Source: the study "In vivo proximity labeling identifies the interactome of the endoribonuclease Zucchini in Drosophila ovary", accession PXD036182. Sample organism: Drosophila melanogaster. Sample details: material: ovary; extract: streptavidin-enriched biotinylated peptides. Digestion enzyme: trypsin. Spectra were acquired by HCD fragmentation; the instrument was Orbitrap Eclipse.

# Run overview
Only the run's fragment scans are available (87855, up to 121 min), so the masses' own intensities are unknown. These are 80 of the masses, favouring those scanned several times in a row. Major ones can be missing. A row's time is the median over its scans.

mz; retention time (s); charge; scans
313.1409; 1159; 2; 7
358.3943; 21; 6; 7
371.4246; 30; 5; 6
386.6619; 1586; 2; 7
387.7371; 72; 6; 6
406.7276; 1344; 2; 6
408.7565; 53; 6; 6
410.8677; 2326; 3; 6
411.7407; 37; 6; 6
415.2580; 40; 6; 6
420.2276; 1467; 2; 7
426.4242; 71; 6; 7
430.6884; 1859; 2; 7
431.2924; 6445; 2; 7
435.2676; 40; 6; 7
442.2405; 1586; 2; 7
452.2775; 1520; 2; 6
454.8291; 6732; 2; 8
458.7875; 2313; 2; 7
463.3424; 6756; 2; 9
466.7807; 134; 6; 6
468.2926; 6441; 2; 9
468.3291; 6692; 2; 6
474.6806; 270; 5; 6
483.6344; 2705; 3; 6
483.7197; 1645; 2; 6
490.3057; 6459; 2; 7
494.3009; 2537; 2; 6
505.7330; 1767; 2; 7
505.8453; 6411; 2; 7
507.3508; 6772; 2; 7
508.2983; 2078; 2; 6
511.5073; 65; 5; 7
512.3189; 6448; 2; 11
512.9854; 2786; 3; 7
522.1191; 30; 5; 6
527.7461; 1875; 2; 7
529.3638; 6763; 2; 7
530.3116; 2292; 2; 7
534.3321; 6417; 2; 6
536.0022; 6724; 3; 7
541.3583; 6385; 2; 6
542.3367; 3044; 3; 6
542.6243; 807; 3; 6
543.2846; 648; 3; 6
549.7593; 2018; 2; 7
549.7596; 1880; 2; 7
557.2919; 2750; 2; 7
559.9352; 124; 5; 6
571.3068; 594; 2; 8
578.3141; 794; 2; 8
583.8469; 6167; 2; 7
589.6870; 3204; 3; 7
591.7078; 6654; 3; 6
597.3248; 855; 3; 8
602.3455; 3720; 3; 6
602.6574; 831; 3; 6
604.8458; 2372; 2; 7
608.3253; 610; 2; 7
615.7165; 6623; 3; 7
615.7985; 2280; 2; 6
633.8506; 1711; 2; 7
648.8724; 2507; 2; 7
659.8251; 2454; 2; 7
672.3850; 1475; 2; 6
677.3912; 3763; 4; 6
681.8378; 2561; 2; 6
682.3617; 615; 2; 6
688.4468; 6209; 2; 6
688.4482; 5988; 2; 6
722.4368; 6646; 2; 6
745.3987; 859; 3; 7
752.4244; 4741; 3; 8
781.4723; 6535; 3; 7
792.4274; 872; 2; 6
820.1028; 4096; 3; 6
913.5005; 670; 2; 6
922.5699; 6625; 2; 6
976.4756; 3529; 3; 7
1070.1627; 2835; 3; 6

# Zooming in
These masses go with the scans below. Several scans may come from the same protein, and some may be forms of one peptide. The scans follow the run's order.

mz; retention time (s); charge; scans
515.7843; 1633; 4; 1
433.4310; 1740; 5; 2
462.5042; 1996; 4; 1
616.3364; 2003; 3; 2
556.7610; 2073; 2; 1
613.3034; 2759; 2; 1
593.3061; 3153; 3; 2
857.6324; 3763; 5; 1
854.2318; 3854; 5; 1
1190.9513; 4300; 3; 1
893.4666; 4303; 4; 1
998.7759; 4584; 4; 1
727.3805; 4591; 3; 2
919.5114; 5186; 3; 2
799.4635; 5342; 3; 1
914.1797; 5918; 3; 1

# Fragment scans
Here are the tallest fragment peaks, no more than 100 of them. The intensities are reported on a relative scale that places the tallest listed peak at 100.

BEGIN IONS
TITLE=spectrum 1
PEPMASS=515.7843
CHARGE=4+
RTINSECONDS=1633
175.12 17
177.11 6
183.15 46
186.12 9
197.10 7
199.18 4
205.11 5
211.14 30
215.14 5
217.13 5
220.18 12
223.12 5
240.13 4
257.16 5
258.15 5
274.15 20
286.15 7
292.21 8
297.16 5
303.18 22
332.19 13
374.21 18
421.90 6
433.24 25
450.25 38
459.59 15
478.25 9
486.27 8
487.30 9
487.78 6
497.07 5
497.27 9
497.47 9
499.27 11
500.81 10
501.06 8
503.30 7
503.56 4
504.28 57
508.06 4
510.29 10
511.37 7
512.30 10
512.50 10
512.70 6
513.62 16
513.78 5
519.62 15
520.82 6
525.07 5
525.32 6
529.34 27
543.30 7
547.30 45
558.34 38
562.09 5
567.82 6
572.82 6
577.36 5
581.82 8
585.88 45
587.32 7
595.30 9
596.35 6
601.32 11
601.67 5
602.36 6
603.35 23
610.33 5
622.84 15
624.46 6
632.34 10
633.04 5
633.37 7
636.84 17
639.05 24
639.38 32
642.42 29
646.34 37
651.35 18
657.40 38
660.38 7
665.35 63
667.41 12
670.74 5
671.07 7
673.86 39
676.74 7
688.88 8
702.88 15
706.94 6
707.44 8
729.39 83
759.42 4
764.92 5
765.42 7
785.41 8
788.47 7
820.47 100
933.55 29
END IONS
What each peak is:
- y3, 332.19
- y4, 433.24
- y5, 504.28
- y6, 603.35
- b5, 595.30
- b8^2, 478.25
- b10^2, 601.32
- b11^2, 636.84
- b12^2, 665.35
- b13^2, 729.39
- b14^3, 519.62
- b15^3, 543.30
- y2-H2O, 257.16
- y2-NH3, 258.15
- y5-H2O, 486.27
- b2-NH3, 197.10
Sequence: GRFYAFGRVFAGKVATGQK, 99%

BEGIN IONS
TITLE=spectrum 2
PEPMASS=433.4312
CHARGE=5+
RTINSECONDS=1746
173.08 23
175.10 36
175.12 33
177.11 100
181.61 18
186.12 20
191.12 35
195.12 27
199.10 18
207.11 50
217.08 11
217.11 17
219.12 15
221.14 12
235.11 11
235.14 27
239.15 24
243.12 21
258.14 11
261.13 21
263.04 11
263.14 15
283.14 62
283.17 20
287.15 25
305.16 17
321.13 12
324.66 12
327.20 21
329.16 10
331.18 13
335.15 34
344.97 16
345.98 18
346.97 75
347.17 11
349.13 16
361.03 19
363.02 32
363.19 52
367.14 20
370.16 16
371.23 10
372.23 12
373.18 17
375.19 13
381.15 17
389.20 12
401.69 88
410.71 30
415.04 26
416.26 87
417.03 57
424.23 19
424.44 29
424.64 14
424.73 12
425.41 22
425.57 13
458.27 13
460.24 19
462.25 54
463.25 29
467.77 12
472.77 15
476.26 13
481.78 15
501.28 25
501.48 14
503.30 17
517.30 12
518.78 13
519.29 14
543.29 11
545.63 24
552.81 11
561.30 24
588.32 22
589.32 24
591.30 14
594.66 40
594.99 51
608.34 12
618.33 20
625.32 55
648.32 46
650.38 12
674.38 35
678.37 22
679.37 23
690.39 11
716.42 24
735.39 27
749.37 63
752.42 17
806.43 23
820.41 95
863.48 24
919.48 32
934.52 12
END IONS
What each peak is:
- y1, 175.12
- y2, 335.15
- y3, 463.25
- y4, 591.30
- y5, 648.32
- y5^2, 324.66
- y6, 749.37
- y6^2, 375.19
- y7, 820.41
- y7^2, 410.71
- y8, 919.48
- y8^2, 460.24
- y11^2, 588.32
- y15^3, 545.63
- y16^3, 594.66
- y17^3, 618.33
- a2, 283.14
- y16^3 M+1, 594.99
Sequence: FYAFGRVFAGKVATGQKC[Carbamidomethyl]R, 99%
Probable co-eluting peptide: KFLDGLYVSEK/3 at m/z 433.57, with y3 363.19, y4 462.25, b5 561.30, y5 625.32, b6 674.38

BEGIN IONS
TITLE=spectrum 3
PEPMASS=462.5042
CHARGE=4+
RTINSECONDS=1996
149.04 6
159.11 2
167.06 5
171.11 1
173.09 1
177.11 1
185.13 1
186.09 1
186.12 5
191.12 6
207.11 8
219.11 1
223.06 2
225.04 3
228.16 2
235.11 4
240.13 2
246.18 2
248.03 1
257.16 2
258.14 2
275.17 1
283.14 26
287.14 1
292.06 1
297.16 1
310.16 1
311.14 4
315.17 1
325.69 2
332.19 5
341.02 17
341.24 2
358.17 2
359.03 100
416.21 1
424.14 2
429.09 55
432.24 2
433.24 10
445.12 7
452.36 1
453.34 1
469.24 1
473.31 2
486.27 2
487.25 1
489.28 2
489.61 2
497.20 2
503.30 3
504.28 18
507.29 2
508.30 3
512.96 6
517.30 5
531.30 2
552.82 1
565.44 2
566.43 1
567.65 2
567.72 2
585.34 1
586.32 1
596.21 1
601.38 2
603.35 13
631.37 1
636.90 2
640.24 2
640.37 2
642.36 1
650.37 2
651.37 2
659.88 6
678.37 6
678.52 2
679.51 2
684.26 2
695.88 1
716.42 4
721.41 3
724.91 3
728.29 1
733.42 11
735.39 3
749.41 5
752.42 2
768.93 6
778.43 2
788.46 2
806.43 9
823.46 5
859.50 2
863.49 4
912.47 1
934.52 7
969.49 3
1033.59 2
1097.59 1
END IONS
Against scan 1, the neutral mass is about 213.12 Da lighter. Shared peaks include scan 1's y3, y4, y5 and y6.
What each peak is:
- y2, 275.17
- y3, 332.19
- y4, 433.24
- y5, 504.28
- y6, 603.35
- y8, 788.46
- y9, 859.50
- y12^2, 631.37
- y13^2, 659.88
- y14^2, 733.42
- y14^3, 489.28
- y15^2, 768.93
- y15^3, 512.96
- b2, 311.14
- y2-H2O, 257.16
- y2-NH3, 258.14
- y3-NH3, 315.17
- y4-NH3, 416.21
- y5-H2O, 486.27
- y5-NH3, 487.25
- y6-H2O, 585.34
- y6-NH3, 586.32
- y13-NH3^2, 651.37
- y14-NH3^2, 724.91
- b14-H2O^2, 749.41
- a2, 283.14
- TGQ internal, 287.14
- ATGQ internal, 358.17
- AFGR internal, 432.24
- y14^3 M+1, 489.61
Sequence: FYAFGRVFAGKVATGQK, 99%

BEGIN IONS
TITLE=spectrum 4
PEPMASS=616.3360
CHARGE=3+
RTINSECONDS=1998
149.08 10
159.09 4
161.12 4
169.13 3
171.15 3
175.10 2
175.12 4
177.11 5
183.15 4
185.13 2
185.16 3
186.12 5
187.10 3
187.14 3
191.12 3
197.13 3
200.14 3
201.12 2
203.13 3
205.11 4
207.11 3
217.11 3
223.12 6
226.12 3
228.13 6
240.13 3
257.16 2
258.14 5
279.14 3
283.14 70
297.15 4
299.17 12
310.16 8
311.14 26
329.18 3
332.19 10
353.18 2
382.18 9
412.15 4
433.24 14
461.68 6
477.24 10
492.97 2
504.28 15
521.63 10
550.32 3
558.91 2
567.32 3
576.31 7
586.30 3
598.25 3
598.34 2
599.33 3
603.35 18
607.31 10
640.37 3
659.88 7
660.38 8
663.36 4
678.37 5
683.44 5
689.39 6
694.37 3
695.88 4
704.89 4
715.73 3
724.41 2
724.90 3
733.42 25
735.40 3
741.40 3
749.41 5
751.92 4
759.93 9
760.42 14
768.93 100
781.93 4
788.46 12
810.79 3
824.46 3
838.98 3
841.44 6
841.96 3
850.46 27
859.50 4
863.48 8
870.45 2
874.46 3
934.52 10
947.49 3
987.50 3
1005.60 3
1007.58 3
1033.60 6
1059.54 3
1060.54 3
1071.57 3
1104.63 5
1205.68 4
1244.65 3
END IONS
The same neutral mass as scan 3, in a different charge state and at about the same time. The peaks in common include that scan's y4, y5, y6, y8, y9, y13^2, y14^2 and y15^2.
What each peak is:
- y3, 332.19
- y4, 433.24
- y5, 504.28
- y6, 603.35
- y8, 788.46
- y9, 859.50
- y13^2, 659.88
- y14^2, 733.42
- y15^2, 768.93
- y16^2, 850.46
- y16^3, 567.32
- b2, 311.14
- b3, 382.18
- b7, 841.44
- b9, 1059.54
- b11, 1244.65
- y2-H2O, 257.16
- y2-NH3, 258.14
- y14-H2O^2, 724.41
- y14-NH3^2, 724.90
- y15-H2O^2, 759.93
- y15-NH3^2, 760.42
- b12-H2O^2, 663.36
- b14-H2O^2, 749.41
- a2, 283.14
- GK internal, 186.12
- VATG internal, 329.18
- b9 M+1, 1060.54
Sequence: FYAFGRVFAGKVATGQK, 99%

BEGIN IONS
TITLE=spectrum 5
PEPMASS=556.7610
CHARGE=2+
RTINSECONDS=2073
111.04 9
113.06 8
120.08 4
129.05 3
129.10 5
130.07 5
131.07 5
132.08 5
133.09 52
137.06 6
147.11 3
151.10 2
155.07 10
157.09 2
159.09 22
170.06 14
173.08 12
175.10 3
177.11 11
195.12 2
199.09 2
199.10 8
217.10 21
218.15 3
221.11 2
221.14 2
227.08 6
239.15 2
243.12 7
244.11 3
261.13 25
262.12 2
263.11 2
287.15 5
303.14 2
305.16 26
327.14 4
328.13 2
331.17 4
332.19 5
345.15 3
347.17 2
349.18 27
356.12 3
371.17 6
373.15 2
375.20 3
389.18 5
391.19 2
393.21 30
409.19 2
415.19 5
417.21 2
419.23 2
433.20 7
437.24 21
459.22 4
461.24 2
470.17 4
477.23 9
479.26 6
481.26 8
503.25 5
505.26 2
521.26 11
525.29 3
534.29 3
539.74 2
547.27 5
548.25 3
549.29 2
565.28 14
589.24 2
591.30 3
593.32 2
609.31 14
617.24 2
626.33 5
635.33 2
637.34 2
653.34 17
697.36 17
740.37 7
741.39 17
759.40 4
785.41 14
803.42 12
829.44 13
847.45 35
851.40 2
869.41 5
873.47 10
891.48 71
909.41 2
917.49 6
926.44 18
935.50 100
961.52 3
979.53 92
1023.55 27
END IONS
What each peak is:
- y1, 147.11
- y2, 218.15
- y3, 332.19
- y4, 479.26
- y5, 626.33
- y6, 740.37
- y7, 869.41
- y8, 926.44
- b2, 244.11
- b3, 373.15
- y1-H2O, 129.10
- y5-NH3, 609.31
- y5-NH3^2, 305.16
- y7-H2O, 851.40
- y8-NH3, 909.41
- b4-NH3, 470.17
- b5-NH3, 617.24
- a3, 345.15
- precursor-NH3^2, 548.25
- F immonium, 120.08
- W immonium, 159.09
Sequence: WGENFFNAK, 90%

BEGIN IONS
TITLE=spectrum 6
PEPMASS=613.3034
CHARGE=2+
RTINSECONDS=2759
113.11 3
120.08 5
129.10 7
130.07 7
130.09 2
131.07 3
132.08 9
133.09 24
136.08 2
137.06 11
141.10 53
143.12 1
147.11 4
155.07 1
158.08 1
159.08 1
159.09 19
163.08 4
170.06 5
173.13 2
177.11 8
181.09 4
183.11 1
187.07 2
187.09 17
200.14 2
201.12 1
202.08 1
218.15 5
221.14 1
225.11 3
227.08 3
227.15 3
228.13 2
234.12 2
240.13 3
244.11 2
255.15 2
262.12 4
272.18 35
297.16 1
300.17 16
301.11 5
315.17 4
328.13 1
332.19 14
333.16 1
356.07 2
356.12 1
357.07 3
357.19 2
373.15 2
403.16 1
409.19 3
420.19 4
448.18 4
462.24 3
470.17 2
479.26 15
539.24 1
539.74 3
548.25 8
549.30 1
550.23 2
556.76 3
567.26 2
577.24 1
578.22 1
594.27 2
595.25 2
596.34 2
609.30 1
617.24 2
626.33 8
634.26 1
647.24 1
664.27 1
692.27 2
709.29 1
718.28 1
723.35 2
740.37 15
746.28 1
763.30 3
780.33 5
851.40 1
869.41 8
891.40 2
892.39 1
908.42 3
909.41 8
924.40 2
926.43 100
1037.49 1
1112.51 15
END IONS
Compared with scan 5, the neutral mass is about 113.08 Da heavier. Recurring here: that scan's y1, y2, y3, y4, y5, y6, y7 and y8. Shifted by that mass: that scan's b2 to 357.19 (b3 here).
What each peak is:
- y1, 147.11
- y2, 218.15
- y3, 332.19
- y4, 479.26
- y5, 626.33
- y6, 740.37
- y7, 869.41
- y8, 926.43
- y9, 1112.51
- y9^2, 556.76
- b2, 300.17
- b3, 357.19
- y1-H2O, 129.10
- y1-NH3, 130.09
- y2-H2O, 200.14
- y2-NH3, 201.12
- y3-NH3, 315.17
- y4-NH3, 462.24
- y5-NH3, 609.30
- y6-NH3, 723.35
- y7-H2O, 851.40
- y8-H2O, 908.42
- y8-NH3, 909.41
- y9-NH3^2, 548.25
- a2, 272.18
- GE-CO internal, 159.08
- GE internal, 187.07
- NF-CO internal, 234.12
- WG internal, 244.11
- NF internal, 262.12
- GEN internal, 301.11
- FNA internal, 333.16
- WGE internal, 373.15
- NFF internal, 409.19
- GENF internal, 448.18
- F immonium, 120.08
- W immonium, 159.09
Sequence: LWGENFFNAK, 99%

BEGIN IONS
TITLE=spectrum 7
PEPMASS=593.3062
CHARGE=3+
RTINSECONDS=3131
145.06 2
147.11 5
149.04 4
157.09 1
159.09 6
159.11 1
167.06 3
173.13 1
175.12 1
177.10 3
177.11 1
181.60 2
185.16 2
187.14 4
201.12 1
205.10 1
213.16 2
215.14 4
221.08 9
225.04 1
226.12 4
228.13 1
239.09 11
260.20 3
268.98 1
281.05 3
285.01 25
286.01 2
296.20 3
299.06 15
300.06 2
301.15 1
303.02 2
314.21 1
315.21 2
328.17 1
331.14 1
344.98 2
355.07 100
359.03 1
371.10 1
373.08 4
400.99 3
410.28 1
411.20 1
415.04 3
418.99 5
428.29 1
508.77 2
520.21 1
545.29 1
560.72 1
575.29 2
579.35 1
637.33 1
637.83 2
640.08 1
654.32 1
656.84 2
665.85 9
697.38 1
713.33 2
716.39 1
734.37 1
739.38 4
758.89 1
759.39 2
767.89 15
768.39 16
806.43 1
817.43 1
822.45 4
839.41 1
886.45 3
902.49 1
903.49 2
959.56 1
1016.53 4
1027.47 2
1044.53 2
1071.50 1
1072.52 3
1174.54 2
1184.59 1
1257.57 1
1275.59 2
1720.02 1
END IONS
What each peak is:
- y1, 147.11
- y2, 260.20
- y5, 579.35
- y7, 822.45
- y8, 1016.53
- y8^2, 508.77
- y11^2, 637.33
- y12^2, 665.85
- y13^2, 739.38
- y14^2, 767.89
- y15^2, 817.43
- y15^3, 545.29
- b2, 145.06
- b4, 301.15
- y12-H2O^2, 656.84
- y14-H2O^2, 758.89
- y14-NH3^2, 759.39
- b3-H2O, 226.12
- W immonium, 159.09
- y11^2 M+1, 637.83
- y14^2 M+1, 768.39
Sequence: GSVGFGSGLH[Carbamidomethyl]GWAFTLK, 75%; else something else, 25%

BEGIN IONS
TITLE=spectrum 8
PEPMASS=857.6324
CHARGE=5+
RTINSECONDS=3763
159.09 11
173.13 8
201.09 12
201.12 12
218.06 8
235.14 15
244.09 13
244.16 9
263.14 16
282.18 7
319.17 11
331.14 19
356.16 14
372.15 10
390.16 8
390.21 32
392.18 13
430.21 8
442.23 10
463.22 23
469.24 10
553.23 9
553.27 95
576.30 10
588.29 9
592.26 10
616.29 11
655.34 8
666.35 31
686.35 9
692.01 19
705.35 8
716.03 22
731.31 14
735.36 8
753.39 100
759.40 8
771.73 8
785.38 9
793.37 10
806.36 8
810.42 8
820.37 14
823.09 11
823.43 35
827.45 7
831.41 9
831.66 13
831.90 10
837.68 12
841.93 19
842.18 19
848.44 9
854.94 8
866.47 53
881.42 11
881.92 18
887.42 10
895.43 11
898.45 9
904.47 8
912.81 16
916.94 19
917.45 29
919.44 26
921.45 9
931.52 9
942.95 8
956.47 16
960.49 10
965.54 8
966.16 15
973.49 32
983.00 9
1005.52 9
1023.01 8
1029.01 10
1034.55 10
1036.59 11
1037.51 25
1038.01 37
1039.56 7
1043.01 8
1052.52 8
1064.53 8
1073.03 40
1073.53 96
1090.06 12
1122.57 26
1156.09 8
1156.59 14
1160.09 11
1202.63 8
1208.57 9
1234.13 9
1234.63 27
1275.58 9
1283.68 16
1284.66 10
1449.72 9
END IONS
What each peak is:
- y5, 616.29
- y6, 731.31
- y7^2, 430.21
- y10, 1208.57
- y15^2, 854.94
- y16^2, 904.47
- y18^2, 1034.55
- y20^2, 1156.09
- y22^2, 1234.13
- y22^3, 823.09
- y23^2, 1283.68
- y25^3, 912.81
- y26^3, 966.16
- b2, 263.14
- b3, 392.18
- b4, 463.22
- b5, 576.30
- b6, 705.35
- b7, 820.37
- b8, 919.44
- y19-NH3^2, 1090.06
- a2, 235.14
- y22^3 M+1, 823.43
- y20^2 M+1, 1156.59
- y22^2 M+1, 1234.63
Sequence: YVEAIEDVPSGNIC[Carbamidomethyl]GLVGVDQFLVKTGTITTFKDAHNM[Oxidation]K selected as M+1, 65%; else YVEAIEDVPSGN[Deamidated]IC[Carbamidomethyl]GLVGVDQFLVKTGTITTFKDAHNM[Oxidation]K, 30%
The extra dalton could be deamidation or an isotope peak.

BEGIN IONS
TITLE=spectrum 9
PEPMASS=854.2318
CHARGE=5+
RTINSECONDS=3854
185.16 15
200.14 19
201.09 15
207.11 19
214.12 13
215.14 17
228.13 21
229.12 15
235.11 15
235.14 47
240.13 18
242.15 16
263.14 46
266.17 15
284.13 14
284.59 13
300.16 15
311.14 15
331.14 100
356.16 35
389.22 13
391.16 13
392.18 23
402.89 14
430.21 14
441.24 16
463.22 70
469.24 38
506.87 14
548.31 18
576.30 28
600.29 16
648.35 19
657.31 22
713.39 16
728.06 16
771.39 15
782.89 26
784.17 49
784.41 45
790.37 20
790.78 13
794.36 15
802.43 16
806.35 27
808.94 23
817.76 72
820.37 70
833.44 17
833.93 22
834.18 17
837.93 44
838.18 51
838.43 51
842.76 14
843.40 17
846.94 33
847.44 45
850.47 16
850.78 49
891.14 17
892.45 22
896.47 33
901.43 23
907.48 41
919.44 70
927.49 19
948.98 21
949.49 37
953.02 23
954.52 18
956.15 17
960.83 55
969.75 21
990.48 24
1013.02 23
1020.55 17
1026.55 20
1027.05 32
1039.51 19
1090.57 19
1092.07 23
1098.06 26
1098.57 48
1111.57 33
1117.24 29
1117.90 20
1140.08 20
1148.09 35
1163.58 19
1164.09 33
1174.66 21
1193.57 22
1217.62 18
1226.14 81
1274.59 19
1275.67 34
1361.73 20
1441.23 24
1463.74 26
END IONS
What each peak is:
- y5, 600.29
- y7, 843.40
- y8, 990.48
- y13, 1463.74
- y14^2, 782.89
- y15^2, 846.94
- y16^2, 896.47
- y18^2, 1026.55
- y19^2, 1090.57
- y20^2, 1148.09
- y22^2, 1226.14
- y22^3, 817.76
- y23^2, 1275.67
- y23^3, 850.78
- y25^3, 907.48
- y26^3, 960.83
- b2, 263.14
- b3, 392.18
- b4, 463.22
- b5, 576.30
- b7, 820.37
- b8, 919.44
- b12, 1274.59
- y15-H2O^2, 837.93
- y15-NH3^2, 838.43
- y22-NH3^2, 1217.62
- b8-H2O, 901.43
- a2, 235.14
- a5, 548.31
- NI-CO internal, 200.14
- EA internal, 201.09
- TI internal, 215.14
- NI internal, 228.13
- VE internal, 229.12
- VEA internal, 300.16
- IC[Carbamidomethyl]G internal, 331.14
- PSGN internal, 356.16
- C[Carbamidomethyl]GLV internal, 430.21
- PSGNI internal, 469.24
- y15^2 M+1, 847.44
- y18^2 M+1, 1027.05
Sequence: YVEAIEDVPSGNIC[Carbamidomethyl]GLVGVDQFLVKTGTITTFKDAHNMK, 99%

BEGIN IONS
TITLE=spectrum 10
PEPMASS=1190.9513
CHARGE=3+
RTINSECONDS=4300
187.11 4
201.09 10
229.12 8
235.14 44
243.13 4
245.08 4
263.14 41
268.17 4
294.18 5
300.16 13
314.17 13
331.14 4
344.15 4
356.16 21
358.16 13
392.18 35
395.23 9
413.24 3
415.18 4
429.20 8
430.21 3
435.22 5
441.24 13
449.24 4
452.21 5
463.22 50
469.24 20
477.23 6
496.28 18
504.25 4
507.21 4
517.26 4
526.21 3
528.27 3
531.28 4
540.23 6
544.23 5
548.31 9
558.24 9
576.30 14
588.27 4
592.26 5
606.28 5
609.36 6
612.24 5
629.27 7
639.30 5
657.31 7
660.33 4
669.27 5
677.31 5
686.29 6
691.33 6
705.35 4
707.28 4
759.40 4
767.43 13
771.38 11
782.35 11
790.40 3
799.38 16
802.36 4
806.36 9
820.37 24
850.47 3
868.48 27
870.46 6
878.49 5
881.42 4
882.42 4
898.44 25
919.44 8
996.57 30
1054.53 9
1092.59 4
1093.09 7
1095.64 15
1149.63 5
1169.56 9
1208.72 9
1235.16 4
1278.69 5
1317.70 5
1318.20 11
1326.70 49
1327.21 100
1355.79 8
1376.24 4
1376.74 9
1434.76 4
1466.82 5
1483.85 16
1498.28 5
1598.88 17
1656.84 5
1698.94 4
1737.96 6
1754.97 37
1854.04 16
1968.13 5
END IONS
Against scan 9, this peptide measures about 696.29 Da lighter. The peaks in common include scan 9's b2, b3, b4, b5, b7 and b8. Shifted by that mass: that scan's y8 to 294.18 (y2 here), y13 to 767.43 (y7 here).
What each peak is:
- y2, 294.18
- y3, 395.23
- y4, 496.28
- y5, 609.36
- y7, 767.43
- y8, 868.48
- y9, 996.57
- y10, 1095.64
- y11, 1208.72
- y12, 1355.79
- y13, 1483.85
- y14, 1598.88
- y16, 1754.97
- y17, 1854.04
- y20^2, 1092.59
- y25^2, 1326.70
- y26^2, 1376.24
- y28^2, 1498.28
- b2, 263.14
- b3, 392.18
- b4, 463.22
- b5, 576.30
- b6, 705.35
- b7, 820.37
- b8, 919.44
- y8-H2O, 850.47
- y13-NH3, 1466.82
- y25-H2O^2, 1317.70
- y25-NH3^2, 1318.20
- b7-H2O, 802.36
- a2, 235.14
- a4, 435.22
- a5, 548.31
- EA internal, 201.09
- VE internal, 229.12
- IE internal, 243.13
- ED internal, 245.08
- VEA internal, 300.16
- EAI internal, 314.17
- IC[Carbamidomethyl]G internal, 331.14
- EDV internal, 344.15
- PSGN internal, 356.16
- IED internal, 358.16
- VEAI internal, 413.24
- AIED internal, 429.20
- C[Carbamidomethyl]GLV internal, 430.21
- PSGNI internal, 469.24
- DQFL internal, 504.25
- PSGNIC[Carbamidomethyl] internal, 629.27
- y20^2 M+1, 1093.09
- y25^2 M+1, 1327.21
- y26^2 M+1, 1376.74
Sequence: YVEAIEDVPSGNIC[Carbamidomethyl]GLVGVDQFLVKTGTITTFK, 99%

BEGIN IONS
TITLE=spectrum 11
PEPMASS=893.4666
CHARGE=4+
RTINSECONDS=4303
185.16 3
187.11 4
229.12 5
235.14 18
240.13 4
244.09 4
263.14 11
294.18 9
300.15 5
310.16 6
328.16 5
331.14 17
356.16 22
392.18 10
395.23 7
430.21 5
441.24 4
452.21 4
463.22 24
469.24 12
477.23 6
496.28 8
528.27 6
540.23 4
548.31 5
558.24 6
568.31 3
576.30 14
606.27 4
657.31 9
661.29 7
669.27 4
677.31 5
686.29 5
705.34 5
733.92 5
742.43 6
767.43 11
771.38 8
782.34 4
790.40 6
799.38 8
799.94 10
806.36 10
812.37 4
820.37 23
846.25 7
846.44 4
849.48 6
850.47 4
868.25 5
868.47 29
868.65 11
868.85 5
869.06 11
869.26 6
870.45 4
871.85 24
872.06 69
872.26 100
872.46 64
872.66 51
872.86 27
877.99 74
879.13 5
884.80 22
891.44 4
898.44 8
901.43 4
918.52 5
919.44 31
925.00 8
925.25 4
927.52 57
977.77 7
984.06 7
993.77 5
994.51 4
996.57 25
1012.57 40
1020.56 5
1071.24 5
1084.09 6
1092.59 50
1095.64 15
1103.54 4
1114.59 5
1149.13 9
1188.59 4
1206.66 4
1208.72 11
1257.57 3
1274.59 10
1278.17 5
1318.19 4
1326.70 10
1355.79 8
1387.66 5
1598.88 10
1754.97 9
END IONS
Same neutral mass as scan 10, in a different charge state and at about the same time. Recurring here: that scan's y9, y10, y11, y12, y14, y16, y20^2 and y25^2.
What each peak is:
- y2, 294.18
- y3, 395.23
- y4, 496.28
- y7, 767.43
- y8, 868.47
- y9, 996.57
- y10, 1095.64
- y11, 1208.72
- y12, 1355.79
- y13^2, 742.43
- y14, 1598.88
- y14^2, 799.94
- y15^2, 849.48
- y16, 1754.97
- y16^2, 877.99
- y17^2, 927.52
- y18^2, 984.06
- y19^2, 1012.57
- y20^2, 1092.59
- y21^2, 1149.13
- y24^2, 1278.17
- y25^2, 1326.70
- y25^3, 884.80
- b2, 263.14
- b3, 392.18
- b4, 463.22
- b5, 576.30
- b6, 705.34
- b7, 820.37
- b8, 919.44
- b12, 1274.59
- b13, 1387.66
- y8-H2O, 850.47
- y13-NH3^2, 733.92
- y17-H2O^2, 918.52
- y25-NH3^2, 1318.19
- b8-H2O, 901.43
- b12-NH3, 1257.57
- a2, 235.14
- a5, 548.31
- a8, 891.44
- VE internal, 229.12
- DQ internal, 244.09
- VEA internal, 300.15
- IC[Carbamidomethyl]G internal, 331.14
- PSGN internal, 356.16
- C[Carbamidomethyl]GLV internal, 430.21
- PSGNI internal, 469.24
Sequence: YVEAIEDVPSGNIC[Carbamidomethyl]GLVGVDQFLVKTGTITTFK, 99%

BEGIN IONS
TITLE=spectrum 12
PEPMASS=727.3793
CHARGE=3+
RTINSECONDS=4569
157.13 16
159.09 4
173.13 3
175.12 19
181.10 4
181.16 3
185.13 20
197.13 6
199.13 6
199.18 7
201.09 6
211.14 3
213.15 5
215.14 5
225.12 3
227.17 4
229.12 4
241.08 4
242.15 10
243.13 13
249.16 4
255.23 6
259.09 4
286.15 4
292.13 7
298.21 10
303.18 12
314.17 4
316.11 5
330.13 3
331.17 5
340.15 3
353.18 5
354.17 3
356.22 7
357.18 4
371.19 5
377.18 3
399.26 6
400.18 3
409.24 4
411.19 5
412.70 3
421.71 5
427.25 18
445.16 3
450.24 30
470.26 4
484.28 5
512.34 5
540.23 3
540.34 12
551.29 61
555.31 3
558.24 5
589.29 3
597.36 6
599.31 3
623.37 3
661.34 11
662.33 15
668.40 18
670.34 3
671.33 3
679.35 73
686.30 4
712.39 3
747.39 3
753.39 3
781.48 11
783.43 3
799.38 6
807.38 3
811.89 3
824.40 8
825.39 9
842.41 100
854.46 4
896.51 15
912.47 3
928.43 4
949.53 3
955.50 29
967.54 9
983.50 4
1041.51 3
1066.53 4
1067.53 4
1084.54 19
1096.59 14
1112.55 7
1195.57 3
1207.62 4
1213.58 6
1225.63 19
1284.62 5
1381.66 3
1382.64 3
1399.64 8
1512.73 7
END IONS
What each peak is:
- y1, 175.12
- y2, 303.18
- y3, 450.24
- y4, 551.29
- y5, 679.35
- y6, 842.41
- y6^2, 421.71
- y7, 955.50
- y8, 1084.54
- y9, 1213.58
- y10, 1284.62
- y11, 1399.64
- y12, 1512.73
- b2, 185.13
- b3, 298.21
- b4, 427.25
- b5, 540.34
- b6, 668.40
- b7, 781.48
- b8, 896.51
- b9, 967.54
- b10, 1096.59
- b11, 1225.63
- y2-NH3, 286.15
- y5-H2O, 661.34
- y5-NH3, 662.33
- y5-H2O^2, 331.17
- y6-H2O, 824.40
- y6-NH3, 825.39
- y6-H2O^2, 412.70
- y8-H2O, 1066.53
- y9-H2O, 1195.57
- y13-H2O^2, 811.89
- b4-H2O, 409.24
- b9-H2O, 949.53
- b11-H2O, 1207.62
- a2, 157.13
- a4, 399.26
- a5, 512.34
- LL-CO internal, 199.18
- AE internal, 201.09
- LE-CO internal, 215.14
- LE-H2O internal, 225.12
- LL internal, 227.17
- LD internal, 229.12
- EE-H2O internal, 241.08
- LQ internal, 242.15
- LE internal, 243.13
- EE internal, 259.09
- YQ internal, 292.13
- DAE internal, 316.11
- AEE internal, 330.13
- ELQ-H2O internal, 353.18
- LLE internal, 356.22
- QLD internal, 357.18
- ELQ internal, 371.19
- QTF internal, 377.18
- DAEE internal, 445.16
- LQLD internal, 470.26
- LELQ internal, 484.28
- y8-H2O M+1, 1067.53
Sequence: ALLELQLDAEELYQTFQR, 99%

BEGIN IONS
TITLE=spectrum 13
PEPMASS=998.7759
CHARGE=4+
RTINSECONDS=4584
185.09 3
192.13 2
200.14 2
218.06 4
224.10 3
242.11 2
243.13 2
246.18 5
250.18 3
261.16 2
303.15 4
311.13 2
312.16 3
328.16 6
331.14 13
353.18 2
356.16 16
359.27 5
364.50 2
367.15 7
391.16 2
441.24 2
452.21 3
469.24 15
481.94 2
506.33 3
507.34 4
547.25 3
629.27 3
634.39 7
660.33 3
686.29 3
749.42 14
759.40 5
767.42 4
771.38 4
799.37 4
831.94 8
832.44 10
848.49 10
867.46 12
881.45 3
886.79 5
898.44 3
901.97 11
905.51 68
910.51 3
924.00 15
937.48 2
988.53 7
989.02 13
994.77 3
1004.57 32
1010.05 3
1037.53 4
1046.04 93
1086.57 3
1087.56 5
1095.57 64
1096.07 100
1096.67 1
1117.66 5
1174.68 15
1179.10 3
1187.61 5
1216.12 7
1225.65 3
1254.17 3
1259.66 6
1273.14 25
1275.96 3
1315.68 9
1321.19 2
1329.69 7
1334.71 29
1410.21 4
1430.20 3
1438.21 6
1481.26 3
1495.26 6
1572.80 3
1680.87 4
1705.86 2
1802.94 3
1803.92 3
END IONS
What each peak is:
- y2, 246.18
- y3, 359.27
- y4, 506.33
- y5, 634.39
- y6, 749.42
- y7, 848.49
- y8, 905.51
- y9, 1004.57
- y10, 1117.66
- y11, 1174.68
- y12, 1334.71
- y17, 1802.94
- y17^2, 901.97
- b13^2, 767.42
- b14^2, 831.94
- b15^2, 867.46
- b16^2, 924.00
- b17^2, 988.53
- b18^2, 1046.04
- b19^2, 1095.57
- b21^2, 1187.61
- b22^2, 1216.12
- b23^2, 1273.14
- b24^2, 1329.69
- b24^3, 886.79
- b26^2, 1438.21
- b29^2, 1572.80
- b8-NH3, 910.51
- b18-NH3^2, 1037.53
- b19-H2O^2, 1086.57
- b21-NH3^2, 1179.10
- PS internal, 185.09
- C[Carbamidomethyl]G internal, 218.06
- PSG-H2O internal, 224.10
- PSG internal, 242.11
- IE internal, 243.13
- FL internal, 261.16
- DVP internal, 312.16
- IC[Carbamidomethyl]G internal, 331.14
- PSGN internal, 356.16
- DQF internal, 391.16
- PSGNI internal, 469.24
- PSGNIC[Carbamidomethyl] internal, 629.27
- b14^2 M+1, 832.44
- b17^2 M+1, 989.02
- b19^2 M+1, 1096.07
Sequence: AIQRTILMMGRYVEAIEDVPSGNIC[Carbamidomethyl]GLVGVDQFLVK, 99%

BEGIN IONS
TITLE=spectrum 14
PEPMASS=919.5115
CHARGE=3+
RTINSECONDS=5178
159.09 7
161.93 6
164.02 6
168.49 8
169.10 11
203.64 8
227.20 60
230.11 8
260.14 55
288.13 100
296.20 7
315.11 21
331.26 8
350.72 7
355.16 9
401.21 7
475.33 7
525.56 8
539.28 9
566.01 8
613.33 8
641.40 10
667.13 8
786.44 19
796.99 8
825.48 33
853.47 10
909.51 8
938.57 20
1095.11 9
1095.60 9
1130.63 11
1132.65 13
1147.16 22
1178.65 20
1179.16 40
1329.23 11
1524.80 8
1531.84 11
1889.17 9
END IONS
What each peak is:
- y6, 641.40
- y8, 825.48
- y9, 938.57
- y10, 1132.65
- y16^2, 909.51
- y22^2, 1178.65
- b2, 288.13
- b3, 401.21
- a2, 260.14
- PA internal, 169.10
- PVV internal, 296.20
- PAGE internal, 355.16
- PAGEAL internal, 539.28
- W immonium, 159.09
- y22^2 M+1, 1179.16
Sequence: TWLPAGEALLQM[Oxidation]IAIH[Carbamidomethyl]LPSPVVAQK, 40%; else something else, 60%

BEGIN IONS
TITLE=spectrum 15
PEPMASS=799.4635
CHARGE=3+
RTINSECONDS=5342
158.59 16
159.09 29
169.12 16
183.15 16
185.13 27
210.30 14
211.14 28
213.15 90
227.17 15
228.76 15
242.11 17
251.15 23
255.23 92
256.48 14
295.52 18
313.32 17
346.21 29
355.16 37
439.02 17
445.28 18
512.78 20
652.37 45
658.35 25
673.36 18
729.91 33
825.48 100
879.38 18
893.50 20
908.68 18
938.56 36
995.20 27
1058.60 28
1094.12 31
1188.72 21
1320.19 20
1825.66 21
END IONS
What each peak is:
- y3, 346.21
- y4, 445.28
- y8, 825.48
- y9, 938.56
- y11, 1188.72
- b2, 211.14
- b7, 652.37
- b9, 893.50
- b14^2, 729.91
- y10-NH3, 1058.60
- a2, 183.15
- PAGE internal, 355.16
Sequence: LPAGEALLQMIAIHLPSPVVAQK, 90%

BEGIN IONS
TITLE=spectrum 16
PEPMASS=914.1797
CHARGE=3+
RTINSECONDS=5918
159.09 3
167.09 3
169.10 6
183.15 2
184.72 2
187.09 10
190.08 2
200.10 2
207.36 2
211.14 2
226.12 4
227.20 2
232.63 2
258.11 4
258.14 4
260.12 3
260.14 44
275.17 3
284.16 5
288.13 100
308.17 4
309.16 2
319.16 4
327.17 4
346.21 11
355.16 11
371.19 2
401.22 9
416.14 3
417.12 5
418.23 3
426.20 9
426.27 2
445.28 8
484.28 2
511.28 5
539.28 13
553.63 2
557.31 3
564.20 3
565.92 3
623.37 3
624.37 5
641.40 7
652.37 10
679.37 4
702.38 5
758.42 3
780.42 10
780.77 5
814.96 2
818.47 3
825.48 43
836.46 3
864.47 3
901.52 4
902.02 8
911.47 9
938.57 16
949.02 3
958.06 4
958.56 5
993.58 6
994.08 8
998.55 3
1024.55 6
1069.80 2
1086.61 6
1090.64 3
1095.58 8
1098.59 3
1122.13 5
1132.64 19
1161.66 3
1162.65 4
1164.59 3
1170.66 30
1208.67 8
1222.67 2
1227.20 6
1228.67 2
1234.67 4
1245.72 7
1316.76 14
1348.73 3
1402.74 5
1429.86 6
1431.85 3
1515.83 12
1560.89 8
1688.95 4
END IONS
Compared with scan 15, the neutral mass is about 344.15 Da heavier. The peaks in common include scan 15's y3, y4, y8 and y9.
What each peak is:
- y2, 275.17
- y3, 346.21
- y4, 445.28
- y6, 641.40
- y8, 825.48
- y9, 938.57
- y10, 1132.64
- y11, 1245.72
- y11^2, 623.37
- y12, 1316.76
- y13, 1429.86
- y14, 1560.89
- y15, 1688.95
- y16^2, 901.52
- y17^2, 958.06
- y18^2, 993.58
- y20^2, 1086.61
- y21^2, 1122.13
- y22^2, 1170.66
- y22^3, 780.77
- y23^2, 1227.20
- y23^3, 818.47
- b2, 288.13
- b3, 401.22
- y2-NH3, 258.14
- y6-NH3, 624.37
- y22-H2O^2, 1161.66
- b18-NH3^2, 998.55
- a2, 260.14
- PA internal, 169.10
- LP-CO internal, 183.15
- AQ internal, 200.10
- LP internal, 211.14
- PAG internal, 226.12
- AGE internal, 258.11
- SPV internal, 284.16
- IH[Carbamidomethyl] internal, 308.17
- PAGE internal, 355.16
- GEAL internal, 371.19
- PAGEA internal, 426.20
- ALLQ internal, 426.27
- PAGEAL internal, 539.28
- W immonium, 159.09
- y16^2 M+1, 902.02
- y17^2 M+1, 958.56
- y18^2 M+1, 994.08
Sequence: TWLPAGEALLQMIAIH[Carbamidomethyl]LPSPVVAQK, 90%

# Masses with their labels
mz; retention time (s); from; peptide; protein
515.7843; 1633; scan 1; GRFYAFGRVFAGKVATGQK; eEF2
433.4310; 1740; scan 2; FYAFGRVFAGKVATGQKC[Carbamidomethyl]R; eEF2
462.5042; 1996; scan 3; FYAFGRVFAGKVATGQK; eEF2
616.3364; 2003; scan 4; FYAFGRVFAGKVATGQK; eEF2
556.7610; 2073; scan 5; WGENFFNAK; eEF2
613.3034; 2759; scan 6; LWGENFFNAK; eEF2
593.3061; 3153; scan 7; GSVGFGSGLH[Carbamidomethyl]GWAFTLK (uncertain); eEF2, if the peptide is right
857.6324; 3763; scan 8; YVEAIEDVPSGNIC[Carbamidomethyl]GLVGVDQFLVKTGTITTFKDAHNM[Oxidation]K selected as M+1 (uncertain); eEF2
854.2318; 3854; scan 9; YVEAIEDVPSGNIC[Carbamidomethyl]GLVGVDQFLVKTGTITTFKDAHNMK; eEF2
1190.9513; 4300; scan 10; YVEAIEDVPSGNIC[Carbamidomethyl]GLVGVDQFLVKTGTITTFK; eEF2
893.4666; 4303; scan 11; YVEAIEDVPSGNIC[Carbamidomethyl]GLVGVDQFLVKTGTITTFK; eEF2
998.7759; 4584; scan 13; AIQRTILMMGRYVEAIEDVPSGNIC[Carbamidomethyl]GLVGVDQFLVK; eEF2
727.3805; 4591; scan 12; ALLELQLDAEELYQTFQR; eEF2
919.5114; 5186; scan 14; TWLPAGEALLQM[Oxidation]IAIH[Carbamidomethyl]LPSPVVAQK (only a guess); eEF2, if the peptide is right
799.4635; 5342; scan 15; LPAGEALLQMIAIHLPSPVVAQK; eEF2
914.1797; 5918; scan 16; TWLPAGEALLQMIAIH[Carbamidomethyl]LPSPVVAQK; eEF2

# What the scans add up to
- Scans 1, 2, 3, 4, 5, 6, 8, 9, 10, 11, 12, 13, 15 and 16: 11 peptides of Eukaryotic translation elongation factor 2 (eEF2, P13060). These scans cover residues 167-184, 250-259, 328-352, 394-414 and 432-481 of its 844 residues. Scans 7 and 14 may belong here too.